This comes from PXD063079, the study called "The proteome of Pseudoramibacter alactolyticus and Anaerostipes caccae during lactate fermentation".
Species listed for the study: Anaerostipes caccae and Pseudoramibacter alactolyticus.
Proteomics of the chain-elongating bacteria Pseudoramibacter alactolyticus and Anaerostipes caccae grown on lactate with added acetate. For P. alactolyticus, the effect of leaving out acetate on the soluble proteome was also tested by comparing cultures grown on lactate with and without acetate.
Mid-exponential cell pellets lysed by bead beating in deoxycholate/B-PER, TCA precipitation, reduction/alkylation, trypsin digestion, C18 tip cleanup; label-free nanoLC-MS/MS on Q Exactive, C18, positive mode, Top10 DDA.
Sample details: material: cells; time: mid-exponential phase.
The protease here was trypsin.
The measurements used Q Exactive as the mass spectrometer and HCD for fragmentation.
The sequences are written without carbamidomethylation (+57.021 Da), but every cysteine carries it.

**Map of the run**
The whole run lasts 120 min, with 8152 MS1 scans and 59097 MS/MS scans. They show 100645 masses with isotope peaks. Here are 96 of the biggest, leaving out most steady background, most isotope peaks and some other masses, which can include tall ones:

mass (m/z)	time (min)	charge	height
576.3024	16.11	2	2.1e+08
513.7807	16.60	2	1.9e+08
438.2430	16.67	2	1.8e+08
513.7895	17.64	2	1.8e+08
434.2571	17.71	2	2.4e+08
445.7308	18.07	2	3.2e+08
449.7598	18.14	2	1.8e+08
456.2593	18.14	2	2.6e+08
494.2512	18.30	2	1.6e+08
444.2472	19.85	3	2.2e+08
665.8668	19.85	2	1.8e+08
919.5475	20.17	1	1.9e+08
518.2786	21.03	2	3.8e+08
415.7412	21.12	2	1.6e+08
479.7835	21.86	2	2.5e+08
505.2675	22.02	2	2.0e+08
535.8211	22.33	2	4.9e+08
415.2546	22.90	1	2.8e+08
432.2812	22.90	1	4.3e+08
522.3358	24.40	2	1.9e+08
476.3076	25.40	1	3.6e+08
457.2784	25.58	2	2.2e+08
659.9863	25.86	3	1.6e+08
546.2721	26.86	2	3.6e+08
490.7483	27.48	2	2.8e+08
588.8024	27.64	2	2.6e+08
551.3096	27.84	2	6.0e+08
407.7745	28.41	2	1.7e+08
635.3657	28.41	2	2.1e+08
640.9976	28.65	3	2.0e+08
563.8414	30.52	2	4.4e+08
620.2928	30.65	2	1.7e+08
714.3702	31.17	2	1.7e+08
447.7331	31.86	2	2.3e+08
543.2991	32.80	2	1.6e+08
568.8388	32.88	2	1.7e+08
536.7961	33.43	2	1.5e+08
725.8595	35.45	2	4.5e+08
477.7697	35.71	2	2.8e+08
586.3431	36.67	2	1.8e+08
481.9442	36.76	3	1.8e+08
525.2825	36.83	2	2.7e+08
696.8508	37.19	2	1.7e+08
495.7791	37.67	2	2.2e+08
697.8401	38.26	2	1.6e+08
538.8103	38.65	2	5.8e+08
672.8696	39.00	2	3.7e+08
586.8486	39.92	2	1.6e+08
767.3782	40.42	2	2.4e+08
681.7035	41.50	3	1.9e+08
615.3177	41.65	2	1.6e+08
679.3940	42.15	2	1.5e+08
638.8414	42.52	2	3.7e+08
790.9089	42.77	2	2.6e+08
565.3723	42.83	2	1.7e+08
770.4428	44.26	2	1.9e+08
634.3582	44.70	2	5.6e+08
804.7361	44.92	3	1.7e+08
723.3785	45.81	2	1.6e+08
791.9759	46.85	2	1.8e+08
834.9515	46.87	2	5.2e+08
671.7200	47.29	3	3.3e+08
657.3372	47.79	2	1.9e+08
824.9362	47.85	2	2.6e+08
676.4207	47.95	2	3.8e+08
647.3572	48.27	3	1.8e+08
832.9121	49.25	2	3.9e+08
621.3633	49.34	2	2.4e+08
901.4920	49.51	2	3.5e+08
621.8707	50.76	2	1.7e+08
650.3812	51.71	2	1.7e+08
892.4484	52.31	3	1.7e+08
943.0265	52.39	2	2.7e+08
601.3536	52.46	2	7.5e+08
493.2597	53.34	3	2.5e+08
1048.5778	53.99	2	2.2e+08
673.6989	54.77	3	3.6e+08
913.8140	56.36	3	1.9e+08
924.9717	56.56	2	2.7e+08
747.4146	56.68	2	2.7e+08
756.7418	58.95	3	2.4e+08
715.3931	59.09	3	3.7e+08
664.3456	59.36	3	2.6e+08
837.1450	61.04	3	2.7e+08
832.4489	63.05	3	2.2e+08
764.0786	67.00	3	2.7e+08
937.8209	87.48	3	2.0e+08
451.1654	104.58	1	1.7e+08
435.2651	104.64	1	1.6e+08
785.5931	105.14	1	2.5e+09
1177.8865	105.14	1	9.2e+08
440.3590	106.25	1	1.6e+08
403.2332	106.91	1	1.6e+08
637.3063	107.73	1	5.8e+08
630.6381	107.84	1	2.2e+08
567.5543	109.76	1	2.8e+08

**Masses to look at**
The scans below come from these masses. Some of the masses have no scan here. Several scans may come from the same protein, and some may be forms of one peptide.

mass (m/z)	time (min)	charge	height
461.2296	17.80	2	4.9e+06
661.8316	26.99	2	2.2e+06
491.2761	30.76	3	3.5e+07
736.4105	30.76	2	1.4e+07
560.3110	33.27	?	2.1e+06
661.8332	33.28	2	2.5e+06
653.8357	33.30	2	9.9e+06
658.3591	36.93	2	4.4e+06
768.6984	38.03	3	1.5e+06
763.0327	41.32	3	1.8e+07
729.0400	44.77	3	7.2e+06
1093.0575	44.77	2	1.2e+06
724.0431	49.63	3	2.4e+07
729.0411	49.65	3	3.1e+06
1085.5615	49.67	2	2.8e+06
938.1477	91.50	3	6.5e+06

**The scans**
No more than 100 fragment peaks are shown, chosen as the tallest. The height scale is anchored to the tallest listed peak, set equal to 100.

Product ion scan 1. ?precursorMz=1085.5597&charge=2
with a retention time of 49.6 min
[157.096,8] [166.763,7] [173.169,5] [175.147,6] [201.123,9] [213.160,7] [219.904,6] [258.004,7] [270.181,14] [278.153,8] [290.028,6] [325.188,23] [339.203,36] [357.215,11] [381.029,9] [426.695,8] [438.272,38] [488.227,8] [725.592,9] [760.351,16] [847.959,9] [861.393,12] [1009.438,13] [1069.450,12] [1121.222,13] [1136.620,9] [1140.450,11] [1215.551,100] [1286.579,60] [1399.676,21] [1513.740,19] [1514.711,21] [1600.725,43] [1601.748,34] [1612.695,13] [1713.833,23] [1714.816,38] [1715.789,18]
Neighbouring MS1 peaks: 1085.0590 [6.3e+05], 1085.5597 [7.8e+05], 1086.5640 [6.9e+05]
Explained peaks:
y2+	278.15
y6+	760.35
y7+	861.39
y10+	1215.55
y11+	1286.58
y12+	1399.68
y13+	1513.74
y14+	1600.73
y15+	1713.83
b2+	157.10
b3+	270.18
b4+	357.22
b4-H2O+	339.20
b5-H2O+	438.27
internal IS	201.12
internal VI	213.16
Suggested sequence: GVISVLSNIAPQETHDMVMK picked at isotope +1, 98%

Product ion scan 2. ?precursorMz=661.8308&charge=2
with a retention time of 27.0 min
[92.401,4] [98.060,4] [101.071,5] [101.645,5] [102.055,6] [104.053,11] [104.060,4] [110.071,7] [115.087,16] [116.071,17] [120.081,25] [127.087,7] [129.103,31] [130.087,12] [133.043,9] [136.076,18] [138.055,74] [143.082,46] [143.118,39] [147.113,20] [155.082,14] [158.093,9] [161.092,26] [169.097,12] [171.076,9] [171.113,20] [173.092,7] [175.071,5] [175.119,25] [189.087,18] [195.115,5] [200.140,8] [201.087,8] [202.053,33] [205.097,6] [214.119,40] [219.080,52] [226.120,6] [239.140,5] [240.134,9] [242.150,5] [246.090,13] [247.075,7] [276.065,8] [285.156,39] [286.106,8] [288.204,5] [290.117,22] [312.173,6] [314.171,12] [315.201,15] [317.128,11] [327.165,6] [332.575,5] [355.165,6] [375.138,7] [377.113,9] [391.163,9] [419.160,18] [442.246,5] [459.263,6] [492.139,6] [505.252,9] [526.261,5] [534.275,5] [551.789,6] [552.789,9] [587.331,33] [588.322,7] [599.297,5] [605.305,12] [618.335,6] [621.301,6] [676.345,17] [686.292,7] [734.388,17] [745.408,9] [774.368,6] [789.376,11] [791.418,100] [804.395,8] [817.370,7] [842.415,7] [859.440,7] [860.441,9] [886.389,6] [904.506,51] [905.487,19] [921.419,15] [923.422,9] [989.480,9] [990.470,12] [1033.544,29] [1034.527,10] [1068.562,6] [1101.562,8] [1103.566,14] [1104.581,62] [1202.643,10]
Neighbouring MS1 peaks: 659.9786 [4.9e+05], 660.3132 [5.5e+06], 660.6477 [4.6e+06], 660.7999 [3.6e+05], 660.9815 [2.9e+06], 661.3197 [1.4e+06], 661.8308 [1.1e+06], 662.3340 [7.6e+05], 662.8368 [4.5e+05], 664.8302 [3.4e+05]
Explained peaks:
y1+	175.12
y4+	459.26
y6+	587.33
y7+	734.39
y8+	791.42
y9+	904.51
y10+	1033.54
y11+	1104.58
y11++	552.79
b2+	219.08
b3+	290.12
b4+	419.16
y1-NH3+	158.09
y4-NH3+	442.25
b2-CH4SO+	155.08
b3-CH4SO+	226.12
a4+	391.16
internal NAV	285.16
internal AEL	314.17
imm E	102.06
imm M	104.05
imm F	120.08
Suggested sequence: AM(+15.99)AELGFGANAVR, 99%

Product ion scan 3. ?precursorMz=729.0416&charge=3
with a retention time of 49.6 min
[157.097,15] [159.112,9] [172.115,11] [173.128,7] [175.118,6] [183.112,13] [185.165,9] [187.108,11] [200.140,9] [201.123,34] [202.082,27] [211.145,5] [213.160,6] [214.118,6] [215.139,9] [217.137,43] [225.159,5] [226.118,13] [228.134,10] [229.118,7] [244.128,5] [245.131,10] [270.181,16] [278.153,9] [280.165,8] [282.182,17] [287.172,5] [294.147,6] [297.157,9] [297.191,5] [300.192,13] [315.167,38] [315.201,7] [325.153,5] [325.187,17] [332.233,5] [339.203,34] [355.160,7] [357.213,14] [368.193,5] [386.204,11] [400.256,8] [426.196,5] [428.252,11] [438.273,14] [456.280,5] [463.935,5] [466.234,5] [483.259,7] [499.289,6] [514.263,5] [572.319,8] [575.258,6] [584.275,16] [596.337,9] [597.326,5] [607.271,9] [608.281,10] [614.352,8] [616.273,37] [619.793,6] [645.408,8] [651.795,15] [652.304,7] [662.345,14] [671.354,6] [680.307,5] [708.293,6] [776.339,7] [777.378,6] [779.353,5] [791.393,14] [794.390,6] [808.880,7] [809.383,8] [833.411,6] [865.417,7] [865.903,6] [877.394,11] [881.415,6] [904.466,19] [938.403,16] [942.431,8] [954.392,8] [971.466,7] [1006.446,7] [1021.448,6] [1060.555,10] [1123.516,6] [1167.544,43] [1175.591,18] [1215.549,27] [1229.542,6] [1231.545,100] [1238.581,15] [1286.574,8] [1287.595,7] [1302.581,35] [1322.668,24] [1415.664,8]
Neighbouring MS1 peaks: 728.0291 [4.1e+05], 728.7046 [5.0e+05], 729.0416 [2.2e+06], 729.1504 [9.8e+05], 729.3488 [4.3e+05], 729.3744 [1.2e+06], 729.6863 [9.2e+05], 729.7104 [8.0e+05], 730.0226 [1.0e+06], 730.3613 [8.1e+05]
Explained peaks:
y2+	278.15
y6+	776.34
y7+	877.39
y8+	1006.45
y10+	1231.55
y10++	616.27
y11+	1302.58
y11++	651.80
y12+	1415.66
y14++	808.88
y15++	865.42
b2+	157.10
b3+	270.18
b4+	357.21
b5+	456.28
y8-CH4SO+	942.43
y10-CH4SO+	1167.54
y10-CH4SO++	584.28
y10-H2O++	607.27
y11-CH4SO+	1238.58
y11-CH4SO++	619.79
y15-CH4SO++	833.41
b4-H2O+	339.20
b5-H2O+	438.27
internal IAP	282.18
internal APQ	297.16
internal VIS	300.19
internal LSN	315.17
internal PQE	355.16
internal SNIA	386.20
internal APQE	426.20
internal LSNI	428.25
internal PQETHD	708.29
y14++ isotope	809.38
Suggested sequence: GVISVLSNIAPQETHDM(+15.99)VMK, 55%; alternatively GVISVLSNIAPQETHDMVM(+15.99)K, 40%
The peaks do not settle the modification site.

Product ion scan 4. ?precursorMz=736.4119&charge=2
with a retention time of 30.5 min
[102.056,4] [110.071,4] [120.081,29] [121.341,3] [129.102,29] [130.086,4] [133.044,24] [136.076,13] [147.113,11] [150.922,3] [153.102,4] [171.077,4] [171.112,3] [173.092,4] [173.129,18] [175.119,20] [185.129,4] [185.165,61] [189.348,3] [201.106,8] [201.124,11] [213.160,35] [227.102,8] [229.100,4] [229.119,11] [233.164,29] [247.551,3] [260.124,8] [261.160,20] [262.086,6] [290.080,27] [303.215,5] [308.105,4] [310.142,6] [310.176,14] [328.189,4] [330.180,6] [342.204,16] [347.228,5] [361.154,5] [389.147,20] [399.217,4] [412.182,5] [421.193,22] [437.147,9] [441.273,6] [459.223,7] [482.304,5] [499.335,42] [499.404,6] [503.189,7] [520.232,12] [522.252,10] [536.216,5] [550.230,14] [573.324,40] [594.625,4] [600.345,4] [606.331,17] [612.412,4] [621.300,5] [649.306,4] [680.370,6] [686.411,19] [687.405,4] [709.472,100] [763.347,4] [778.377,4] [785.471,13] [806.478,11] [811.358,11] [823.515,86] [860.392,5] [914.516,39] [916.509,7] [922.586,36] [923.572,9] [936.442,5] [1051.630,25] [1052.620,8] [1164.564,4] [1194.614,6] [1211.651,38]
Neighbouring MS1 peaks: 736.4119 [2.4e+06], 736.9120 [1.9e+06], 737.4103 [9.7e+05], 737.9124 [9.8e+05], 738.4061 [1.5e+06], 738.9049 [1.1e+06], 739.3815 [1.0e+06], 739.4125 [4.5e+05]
Explained peaks:
y1+	175.12
y2+	303.22
y4+	499.34
y5+	612.41
y6+	709.47
y7+	823.52
y8+	922.59
y9+	1051.63
y10+	1211.65
y10++	606.33
b2+	261.16
b3+	421.19
b4+	550.23
b5+	649.31
b6+	763.35
b7+	860.39
y4-NH3+	482.30
y7-NH3+	806.48
y10-NH3+	1194.61
a2+	233.16
internal EV-CO	201.12
internal EV	229.12
internal CE-CO	262.09
internal CE	290.08
internal FC	308.11
internal CEV	389.15
internal FCE	437.15
internal CEVN	503.19
internal FCEV	536.22
imm E	102.06
imm F	120.08
imm C(cam)	133.04
Suggested sequence: LFCEVNPIPVKR, 99%

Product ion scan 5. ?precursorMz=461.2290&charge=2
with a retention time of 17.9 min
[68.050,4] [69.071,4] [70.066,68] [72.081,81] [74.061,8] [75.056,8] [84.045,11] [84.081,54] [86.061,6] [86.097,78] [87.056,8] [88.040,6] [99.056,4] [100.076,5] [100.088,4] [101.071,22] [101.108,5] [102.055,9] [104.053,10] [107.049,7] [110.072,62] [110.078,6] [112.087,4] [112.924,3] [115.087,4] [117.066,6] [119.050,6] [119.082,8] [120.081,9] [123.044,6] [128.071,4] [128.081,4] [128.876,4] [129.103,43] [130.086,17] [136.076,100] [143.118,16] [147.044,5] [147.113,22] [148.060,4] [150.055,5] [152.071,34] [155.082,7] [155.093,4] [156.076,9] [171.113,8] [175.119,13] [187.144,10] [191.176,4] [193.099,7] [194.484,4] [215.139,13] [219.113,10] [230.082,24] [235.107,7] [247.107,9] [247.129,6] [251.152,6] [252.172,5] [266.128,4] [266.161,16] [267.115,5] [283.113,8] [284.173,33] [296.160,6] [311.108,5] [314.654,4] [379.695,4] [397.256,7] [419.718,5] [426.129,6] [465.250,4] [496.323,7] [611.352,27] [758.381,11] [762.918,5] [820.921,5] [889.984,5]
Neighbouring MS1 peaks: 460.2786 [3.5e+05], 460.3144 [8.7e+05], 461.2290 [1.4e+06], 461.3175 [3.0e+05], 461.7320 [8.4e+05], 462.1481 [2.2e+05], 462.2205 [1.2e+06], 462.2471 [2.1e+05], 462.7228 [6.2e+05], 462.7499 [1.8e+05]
Explained peaks:
y1+	147.11
y2+	284.17
y3+	397.26
y4+	496.32
y5+	611.35
y6+	758.38
y6++	379.70
b2+	311.11
b3+	426.13
y1-H2O+	129.10
y1-NH3+	130.09
y2-H2O+	266.16
b2-CH4SO+	247.11
a2+	283.11
internal IH	251.15
imm V	72.08
imm K-NH3	84.08
imm L/I	86.10
imm D	88.04
imm K	101.11
imm M	104.05
imm H	110.07
imm Y	136.08
Suggested sequence: YM(+15.99)DVIHK, 99%

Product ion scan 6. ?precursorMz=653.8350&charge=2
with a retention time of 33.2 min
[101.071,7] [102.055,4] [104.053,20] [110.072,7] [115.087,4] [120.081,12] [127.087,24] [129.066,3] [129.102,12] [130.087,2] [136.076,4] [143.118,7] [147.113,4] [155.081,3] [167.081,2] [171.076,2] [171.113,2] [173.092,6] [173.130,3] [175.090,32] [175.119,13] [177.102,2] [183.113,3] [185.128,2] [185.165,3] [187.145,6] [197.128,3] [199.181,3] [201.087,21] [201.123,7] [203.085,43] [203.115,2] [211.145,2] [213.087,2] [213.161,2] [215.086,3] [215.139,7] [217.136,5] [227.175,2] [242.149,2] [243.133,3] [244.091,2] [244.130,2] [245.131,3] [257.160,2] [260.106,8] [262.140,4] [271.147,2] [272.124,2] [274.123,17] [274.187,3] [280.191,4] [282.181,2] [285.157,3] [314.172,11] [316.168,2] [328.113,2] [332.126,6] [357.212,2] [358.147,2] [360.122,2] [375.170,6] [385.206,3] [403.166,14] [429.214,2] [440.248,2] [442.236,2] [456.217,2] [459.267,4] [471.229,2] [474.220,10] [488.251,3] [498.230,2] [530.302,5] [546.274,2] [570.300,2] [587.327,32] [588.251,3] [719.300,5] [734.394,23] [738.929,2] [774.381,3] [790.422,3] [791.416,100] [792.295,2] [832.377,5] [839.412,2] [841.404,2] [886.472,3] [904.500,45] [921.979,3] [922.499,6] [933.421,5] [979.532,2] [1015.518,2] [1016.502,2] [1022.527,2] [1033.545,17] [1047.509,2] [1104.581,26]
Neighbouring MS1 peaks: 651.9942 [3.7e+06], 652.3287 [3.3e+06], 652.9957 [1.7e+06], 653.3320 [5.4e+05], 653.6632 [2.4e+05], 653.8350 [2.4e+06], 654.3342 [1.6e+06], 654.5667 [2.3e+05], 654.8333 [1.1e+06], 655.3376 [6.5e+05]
Compared with scan 2, the neutral mass is about 15.99 Da lighter. Shared peaks include that scan's y1+, y4+, y6+, y7+, y8+, y9+, y10+ and y11+. Shifted by that mass: scan 2's b2+ to 203.09, b3+ to 274.12, b4+ to 403.17.
Explained peaks:
y1+	175.12
y2+	274.19
y4+	459.27
y5+	530.30
y6+	587.33
y7+	734.39
y8+	791.42
y9+	904.50
y10+	1033.55
y11+	1104.58
b2+	203.09
b3+	274.12
b4+	403.17
y2-NH3+	257.16
y6-NH3+	570.30
a2+	175.09
a4+	375.17
internal GA-CO	101.07
internal GA	129.07
internal LG-CO	143.12
internal LG	171.11
internal AE-CO	173.09
internal AE	201.09
internal EL-CO	215.14
internal EL	243.13
internal NAV	285.16
internal AEL	314.17
internal MAE	332.13
imm E	102.06
imm M	104.05
imm F	120.08
Suggested sequence: AMAELGFGANAVR, 99%

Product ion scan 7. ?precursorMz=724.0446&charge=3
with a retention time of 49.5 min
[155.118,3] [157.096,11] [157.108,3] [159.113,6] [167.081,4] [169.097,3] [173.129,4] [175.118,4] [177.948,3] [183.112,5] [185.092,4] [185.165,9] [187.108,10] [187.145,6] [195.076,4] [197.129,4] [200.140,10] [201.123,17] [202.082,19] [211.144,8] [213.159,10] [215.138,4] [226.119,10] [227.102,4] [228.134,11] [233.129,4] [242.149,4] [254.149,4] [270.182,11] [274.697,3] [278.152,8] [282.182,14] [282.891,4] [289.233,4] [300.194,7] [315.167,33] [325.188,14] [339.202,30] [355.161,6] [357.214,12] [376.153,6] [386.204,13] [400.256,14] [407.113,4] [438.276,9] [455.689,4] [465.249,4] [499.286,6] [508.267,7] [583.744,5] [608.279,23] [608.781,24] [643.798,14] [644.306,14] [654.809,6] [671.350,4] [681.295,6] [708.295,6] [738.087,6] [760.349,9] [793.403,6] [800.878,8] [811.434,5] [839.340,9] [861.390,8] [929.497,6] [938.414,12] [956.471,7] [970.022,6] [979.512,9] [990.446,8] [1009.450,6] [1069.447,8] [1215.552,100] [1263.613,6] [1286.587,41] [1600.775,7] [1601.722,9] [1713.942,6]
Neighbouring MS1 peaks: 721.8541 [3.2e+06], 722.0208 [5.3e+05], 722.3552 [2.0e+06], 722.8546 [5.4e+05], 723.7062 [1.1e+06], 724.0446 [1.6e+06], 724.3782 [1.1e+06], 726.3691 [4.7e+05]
Explained peaks:
y2+	278.15
y4+	508.27
y6+	760.35
y7+	861.39
y8+	990.45
y10+	1215.55
y10++	608.28
y11+	1286.59
y11++	643.80
y14++	800.88
b2+	157.10
b3+	270.18
b4+	357.21
b4-H2O+	339.20
b5-H2O+	438.28
internal IAP	282.18
internal VIS	300.19
internal LSN	315.17
internal PQE	355.16
internal SNIA	386.20
internal PQETHD	708.30
y10++ isotope	608.78
Suggested sequence: GVISVLSNIAPQETHDMVMK picked at isotope +1, 99%

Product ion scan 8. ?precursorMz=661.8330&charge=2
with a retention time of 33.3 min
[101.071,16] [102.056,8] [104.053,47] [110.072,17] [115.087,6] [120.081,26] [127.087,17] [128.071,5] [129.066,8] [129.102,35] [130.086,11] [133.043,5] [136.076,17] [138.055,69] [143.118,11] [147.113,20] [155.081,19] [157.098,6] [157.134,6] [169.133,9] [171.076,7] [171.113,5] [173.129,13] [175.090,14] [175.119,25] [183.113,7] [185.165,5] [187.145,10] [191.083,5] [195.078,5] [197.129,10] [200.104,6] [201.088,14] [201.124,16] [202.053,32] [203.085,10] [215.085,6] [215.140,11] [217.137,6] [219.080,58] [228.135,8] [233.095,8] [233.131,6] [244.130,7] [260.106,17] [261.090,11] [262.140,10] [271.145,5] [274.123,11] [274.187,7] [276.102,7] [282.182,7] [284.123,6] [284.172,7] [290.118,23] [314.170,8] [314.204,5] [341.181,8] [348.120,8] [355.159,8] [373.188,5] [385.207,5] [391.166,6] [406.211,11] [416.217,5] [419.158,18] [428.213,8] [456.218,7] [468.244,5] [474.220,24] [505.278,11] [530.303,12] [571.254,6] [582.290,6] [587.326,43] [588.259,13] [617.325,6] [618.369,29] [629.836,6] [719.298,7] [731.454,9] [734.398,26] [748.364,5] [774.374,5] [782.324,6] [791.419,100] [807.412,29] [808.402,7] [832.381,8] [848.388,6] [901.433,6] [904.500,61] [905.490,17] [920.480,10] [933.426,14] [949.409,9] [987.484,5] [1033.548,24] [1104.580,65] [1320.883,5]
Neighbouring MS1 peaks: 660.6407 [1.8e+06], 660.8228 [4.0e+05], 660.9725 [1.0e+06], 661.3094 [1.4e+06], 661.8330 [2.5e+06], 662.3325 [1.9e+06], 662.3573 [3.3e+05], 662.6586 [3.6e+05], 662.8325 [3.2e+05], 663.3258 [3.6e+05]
The same precursor as scan 2, but 6 min later. Recurring here: scan 2's b4+, y1+, y6+, y7+, y8+, y9+, y10+ and y11+.
Explained peaks:
y1+	175.12
y2+	274.19
y5+	530.30
y6+	587.33
y7+	734.40
y8+	791.42
y9+	904.50
y10+	1033.55
y11+	1104.58
b2+	219.08
b3+	290.12
b4+	419.16
b2-CH4SO+	155.08
b4-CH4SO+	355.16
b5-CH4SO+	468.24
b6-H2O+	571.25
a2+	191.08
a4+	391.17
precursor-CH4SO++	629.84
internal AEL	314.17
internal M(+15.99)AE	348.12
imm E	102.06
imm M	104.05
imm F	120.08
Suggested sequence: AM(+15.99)AELGFGANAVR, 99%

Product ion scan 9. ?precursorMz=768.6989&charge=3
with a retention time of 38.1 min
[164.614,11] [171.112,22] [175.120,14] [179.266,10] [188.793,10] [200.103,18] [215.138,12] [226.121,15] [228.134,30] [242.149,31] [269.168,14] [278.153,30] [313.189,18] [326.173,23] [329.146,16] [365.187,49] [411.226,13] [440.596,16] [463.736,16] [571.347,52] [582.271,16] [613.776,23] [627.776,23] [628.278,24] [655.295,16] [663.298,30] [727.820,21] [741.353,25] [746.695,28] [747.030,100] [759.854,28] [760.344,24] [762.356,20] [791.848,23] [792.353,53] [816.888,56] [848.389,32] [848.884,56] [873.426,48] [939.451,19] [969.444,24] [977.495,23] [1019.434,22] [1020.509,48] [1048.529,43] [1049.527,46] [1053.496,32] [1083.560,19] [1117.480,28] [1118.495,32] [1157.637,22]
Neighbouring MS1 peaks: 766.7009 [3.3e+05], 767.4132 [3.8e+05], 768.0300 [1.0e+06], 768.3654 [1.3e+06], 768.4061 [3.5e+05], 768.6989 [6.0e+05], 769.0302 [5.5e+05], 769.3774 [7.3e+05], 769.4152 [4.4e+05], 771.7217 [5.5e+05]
Explained peaks:
y2+	278.15
y3+	365.19
y8+	977.50
y9+	1048.53
b7+	873.43
b9+	1117.48
b10++	627.78
b11++	663.30
b13++	791.85
b14++	848.39
b16++	969.44
b3-H2O++	175.12
precursor-CH4SO+++	746.70
precursor-NH3+++	762.36
internal AQE	329.15
b10++ isotope	628.28
precursor-CH4SO+++ isotope	747.03
b13++ isotope	792.35
b14++ isotope	848.88
y9+ isotope	1049.53
Suggested sequence: RPLTEM(+15.99)EEDHAQELIESMK picked at isotope +2, 85%

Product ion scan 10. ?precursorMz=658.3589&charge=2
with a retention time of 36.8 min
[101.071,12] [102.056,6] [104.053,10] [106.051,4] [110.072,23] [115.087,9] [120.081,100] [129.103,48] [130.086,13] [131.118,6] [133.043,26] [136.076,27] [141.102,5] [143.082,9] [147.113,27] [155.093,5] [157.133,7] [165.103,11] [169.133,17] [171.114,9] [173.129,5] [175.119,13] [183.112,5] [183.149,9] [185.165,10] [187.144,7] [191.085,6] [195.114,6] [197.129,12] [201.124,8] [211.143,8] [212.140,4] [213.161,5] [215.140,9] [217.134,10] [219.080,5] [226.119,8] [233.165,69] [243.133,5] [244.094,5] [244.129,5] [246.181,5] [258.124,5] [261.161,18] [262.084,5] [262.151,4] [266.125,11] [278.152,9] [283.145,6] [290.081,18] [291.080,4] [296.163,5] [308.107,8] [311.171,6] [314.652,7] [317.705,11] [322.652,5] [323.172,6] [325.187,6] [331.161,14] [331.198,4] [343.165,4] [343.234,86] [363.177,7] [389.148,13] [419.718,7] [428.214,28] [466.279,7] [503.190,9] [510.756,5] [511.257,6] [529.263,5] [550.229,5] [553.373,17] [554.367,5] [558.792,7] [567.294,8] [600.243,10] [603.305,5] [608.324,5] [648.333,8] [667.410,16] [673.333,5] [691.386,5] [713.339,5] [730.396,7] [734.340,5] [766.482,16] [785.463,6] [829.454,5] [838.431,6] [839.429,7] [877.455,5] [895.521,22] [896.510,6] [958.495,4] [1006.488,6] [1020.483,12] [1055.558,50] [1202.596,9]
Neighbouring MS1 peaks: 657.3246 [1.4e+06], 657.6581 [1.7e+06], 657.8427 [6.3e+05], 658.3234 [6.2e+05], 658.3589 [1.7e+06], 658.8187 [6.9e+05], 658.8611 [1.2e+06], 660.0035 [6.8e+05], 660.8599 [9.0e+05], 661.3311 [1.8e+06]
Relative to scan 4, the neutral mass is about 156.11 Da lighter. Shared peaks include scan 4's b2+ and b4+. Shifted by that mass: scan 4's y2+ to 147.11 (y1+ here), y4+ to 343.23 (y3+ here), y6+ to 553.37 (y5+ here), y7+ to 667.41 (y6+ here), y8+ to 766.48 (y7+ here).
Explained peaks:
y1+	147.11
y2+	246.18
y3+	343.23
y5+	553.37
y6+	667.41
y7+	766.48
y8+	895.52
y9+	1055.56
b2+	261.16
b4+	550.23
y1-H2O+	129.10
y1-NH3+	130.09
a2+	233.17
internal VNP	311.17
internal NPI	325.19
internal CEV	389.15
internal CEVN	503.19
imm E	102.06
imm F	120.08
imm C(cam)	133.04
Suggested sequence: LFCEVNPIPVK, 99%

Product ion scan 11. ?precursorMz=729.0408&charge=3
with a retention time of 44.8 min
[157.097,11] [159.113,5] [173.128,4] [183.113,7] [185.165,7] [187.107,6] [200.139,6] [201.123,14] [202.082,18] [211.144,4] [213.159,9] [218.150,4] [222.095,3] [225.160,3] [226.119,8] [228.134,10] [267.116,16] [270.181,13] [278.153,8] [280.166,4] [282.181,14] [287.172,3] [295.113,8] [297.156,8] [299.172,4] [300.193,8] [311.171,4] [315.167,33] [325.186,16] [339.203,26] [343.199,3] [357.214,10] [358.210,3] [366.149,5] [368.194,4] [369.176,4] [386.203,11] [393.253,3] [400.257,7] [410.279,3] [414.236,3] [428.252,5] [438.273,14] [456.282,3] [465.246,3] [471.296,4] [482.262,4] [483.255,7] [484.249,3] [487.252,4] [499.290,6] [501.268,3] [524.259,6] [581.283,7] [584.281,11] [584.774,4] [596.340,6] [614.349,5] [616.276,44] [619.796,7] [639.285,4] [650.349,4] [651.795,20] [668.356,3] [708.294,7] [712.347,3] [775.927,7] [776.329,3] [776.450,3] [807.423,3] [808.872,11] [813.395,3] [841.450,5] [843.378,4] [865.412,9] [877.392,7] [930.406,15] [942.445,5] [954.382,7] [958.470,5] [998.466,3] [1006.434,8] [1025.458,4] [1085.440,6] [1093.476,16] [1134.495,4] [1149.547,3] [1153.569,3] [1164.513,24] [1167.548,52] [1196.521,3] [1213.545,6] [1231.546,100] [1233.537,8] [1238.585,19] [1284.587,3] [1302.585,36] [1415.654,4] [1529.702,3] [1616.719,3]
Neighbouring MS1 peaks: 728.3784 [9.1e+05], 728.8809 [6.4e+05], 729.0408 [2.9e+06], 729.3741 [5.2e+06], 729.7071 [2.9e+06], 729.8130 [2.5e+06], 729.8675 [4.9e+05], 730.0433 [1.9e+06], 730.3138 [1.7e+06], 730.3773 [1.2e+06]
Explained peaks:
y2+	278.15
y4+	524.26
y5+	639.29
y7+	877.39
y8+	1006.43
y9+	1134.50
y10+	1231.55
y10++	616.28
y11+	1302.59
y11++	651.80
y12+	1415.65
y13+	1529.70
y14++	808.87
y15++	865.41
y17++	958.47
b2+	157.10
b3+	270.18
b4+	357.21
b5+	456.28
y6-CH4SO+	712.35
y7-CH4SO+	813.40
y10-CH4SO+	1167.55
y10-H2O+	1213.55
y10-CH4SO++	584.28
y11-CH4SO+	1238.59
y11-H2O+	1284.59
y11-CH4SO++	619.80
b4-H2O+	339.20
b5-H2O+	438.27
internal IAP	282.18
internal APQ	297.16
internal NIA	299.17
internal VIS	300.19
internal LSN	315.17
internal SNIA	386.20
internal VLSN	414.24
internal LSNI	428.25
internal PQETHD	708.29
Suggested sequence: GVISVLSNIAPQETHDM(+15.99)VMK, 95%
Probable second peptide in the scan: MYAYSFDGYWR [z=2] - b2+ 295.11, b3+ 366.15, y4+ 581.28, y6+ 843.38, y7+ 930.41, y8+ 1093.48, y9+ 1164.51

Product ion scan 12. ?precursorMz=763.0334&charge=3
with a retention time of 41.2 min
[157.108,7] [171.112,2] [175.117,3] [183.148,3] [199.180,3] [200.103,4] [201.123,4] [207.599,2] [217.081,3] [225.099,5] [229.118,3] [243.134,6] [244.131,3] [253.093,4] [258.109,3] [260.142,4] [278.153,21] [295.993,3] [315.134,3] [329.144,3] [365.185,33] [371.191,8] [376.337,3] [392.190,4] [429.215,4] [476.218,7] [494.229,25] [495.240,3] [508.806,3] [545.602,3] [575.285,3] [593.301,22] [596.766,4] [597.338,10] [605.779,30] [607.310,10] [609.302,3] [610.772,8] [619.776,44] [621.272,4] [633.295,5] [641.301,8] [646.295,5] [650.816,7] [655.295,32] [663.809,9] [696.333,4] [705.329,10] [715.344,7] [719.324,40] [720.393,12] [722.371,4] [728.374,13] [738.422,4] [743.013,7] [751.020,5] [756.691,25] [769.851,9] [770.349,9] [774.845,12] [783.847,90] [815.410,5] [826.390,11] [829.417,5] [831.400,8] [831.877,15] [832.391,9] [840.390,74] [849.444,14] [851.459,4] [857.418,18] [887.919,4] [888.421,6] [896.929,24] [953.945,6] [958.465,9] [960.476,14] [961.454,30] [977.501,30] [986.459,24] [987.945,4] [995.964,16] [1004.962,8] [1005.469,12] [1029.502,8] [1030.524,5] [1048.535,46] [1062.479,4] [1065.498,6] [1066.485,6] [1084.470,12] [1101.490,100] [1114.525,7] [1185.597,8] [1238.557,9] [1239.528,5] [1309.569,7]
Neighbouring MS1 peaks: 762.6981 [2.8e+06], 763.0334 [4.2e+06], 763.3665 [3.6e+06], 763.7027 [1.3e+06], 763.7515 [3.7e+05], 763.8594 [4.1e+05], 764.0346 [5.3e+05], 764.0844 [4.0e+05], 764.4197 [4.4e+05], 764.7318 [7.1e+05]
Explained peaks:
y2+	278.15
y3+	365.19
y4+	494.23
y5+	607.31
y6+	720.39
y7+	849.44
y8+	977.50
y9+	1048.54
y10+	1185.60
y10++	593.30
y11++	650.82
y12++	715.34
y18++	1065.50
b5+	597.34
b6+	728.37
b7+	857.42
b7++	429.22
b8+	986.46
b9+	1101.49
b10+	1238.56
b10++	619.78
b11+	1309.57
b11++	655.30
b12++	719.32
b13++	783.85
b14++	840.39
b15++	896.93
b16++	961.45
b17++	1004.96
y2-H2O+	260.14
y4-H2O+	476.22
y8-NH3+	960.48
y9-H2O+	1030.52
b9-NH3+	1084.47
b10-H2O++	610.77
b11-H2O++	646.30
b13-H2O++	774.85
b14-NH3++	831.88
b15-H2O++	887.92
b15-NH3++	888.42
b17-H2O++	995.96
a8+	958.47
precursor-H2O+++	756.69
internal AQ	200.10
internal ES	217.08
internal DH-CO	225.10
internal EL	243.13
internal DH	253.09
internal QE	258.11
internal AQE	329.14
internal QEL	371.19
b17++ isotope	1005.47
Suggested sequence: RPLTEMEEDHAQELIESMK picked at isotope +1, 99%

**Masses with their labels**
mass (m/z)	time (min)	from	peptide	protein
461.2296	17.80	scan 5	YM(+15.99)DVIHK	dapA
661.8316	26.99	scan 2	AM(+15.99)AELGFGANAVR	dapA
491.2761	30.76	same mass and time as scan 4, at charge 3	LFCEVNPIPVKR	dapA
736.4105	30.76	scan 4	LFCEVNPIPVKR	dapA
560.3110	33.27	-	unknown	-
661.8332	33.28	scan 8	AM(+15.99)AELGFGANAVR	dapA
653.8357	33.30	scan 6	AMAELGFGANAVR	dapA
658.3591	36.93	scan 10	LFCEVNPIPVK	dapA
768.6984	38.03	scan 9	RPLTEM(+15.99)EEDHAQELIESMK picked at isotope +2	dapA
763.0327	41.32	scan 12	RPLTEMEEDHAQELIESMK picked at isotope +1	dapA
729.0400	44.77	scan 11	GVISVLSNIAPQETHDM(+15.99)VMK	dapA
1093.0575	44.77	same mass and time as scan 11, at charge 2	GVISVLSNIAPQETHDM(+15.99)VMK	dapA
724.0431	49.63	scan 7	GVISVLSNIAPQETHDMVMK picked at isotope +1	dapA
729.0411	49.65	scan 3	GVISVLSNIAPQETHDM(+15.99)VMK (site uncertain)	dapA
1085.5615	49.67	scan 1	GVISVLSNIAPQETHDMVMK picked at isotope +1	dapA
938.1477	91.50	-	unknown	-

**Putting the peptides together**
- Scans 1, 2, 3, 4, 5, 6, 7, 8, 9, 10, 11 and 12: 6 peptides of 4-hydroxy-tetrahydrodipicolinate synthase (dapA, B0M935, Anaerostipes caccae). These scans cover residues 206-225 and 241-291 of its 296 residues.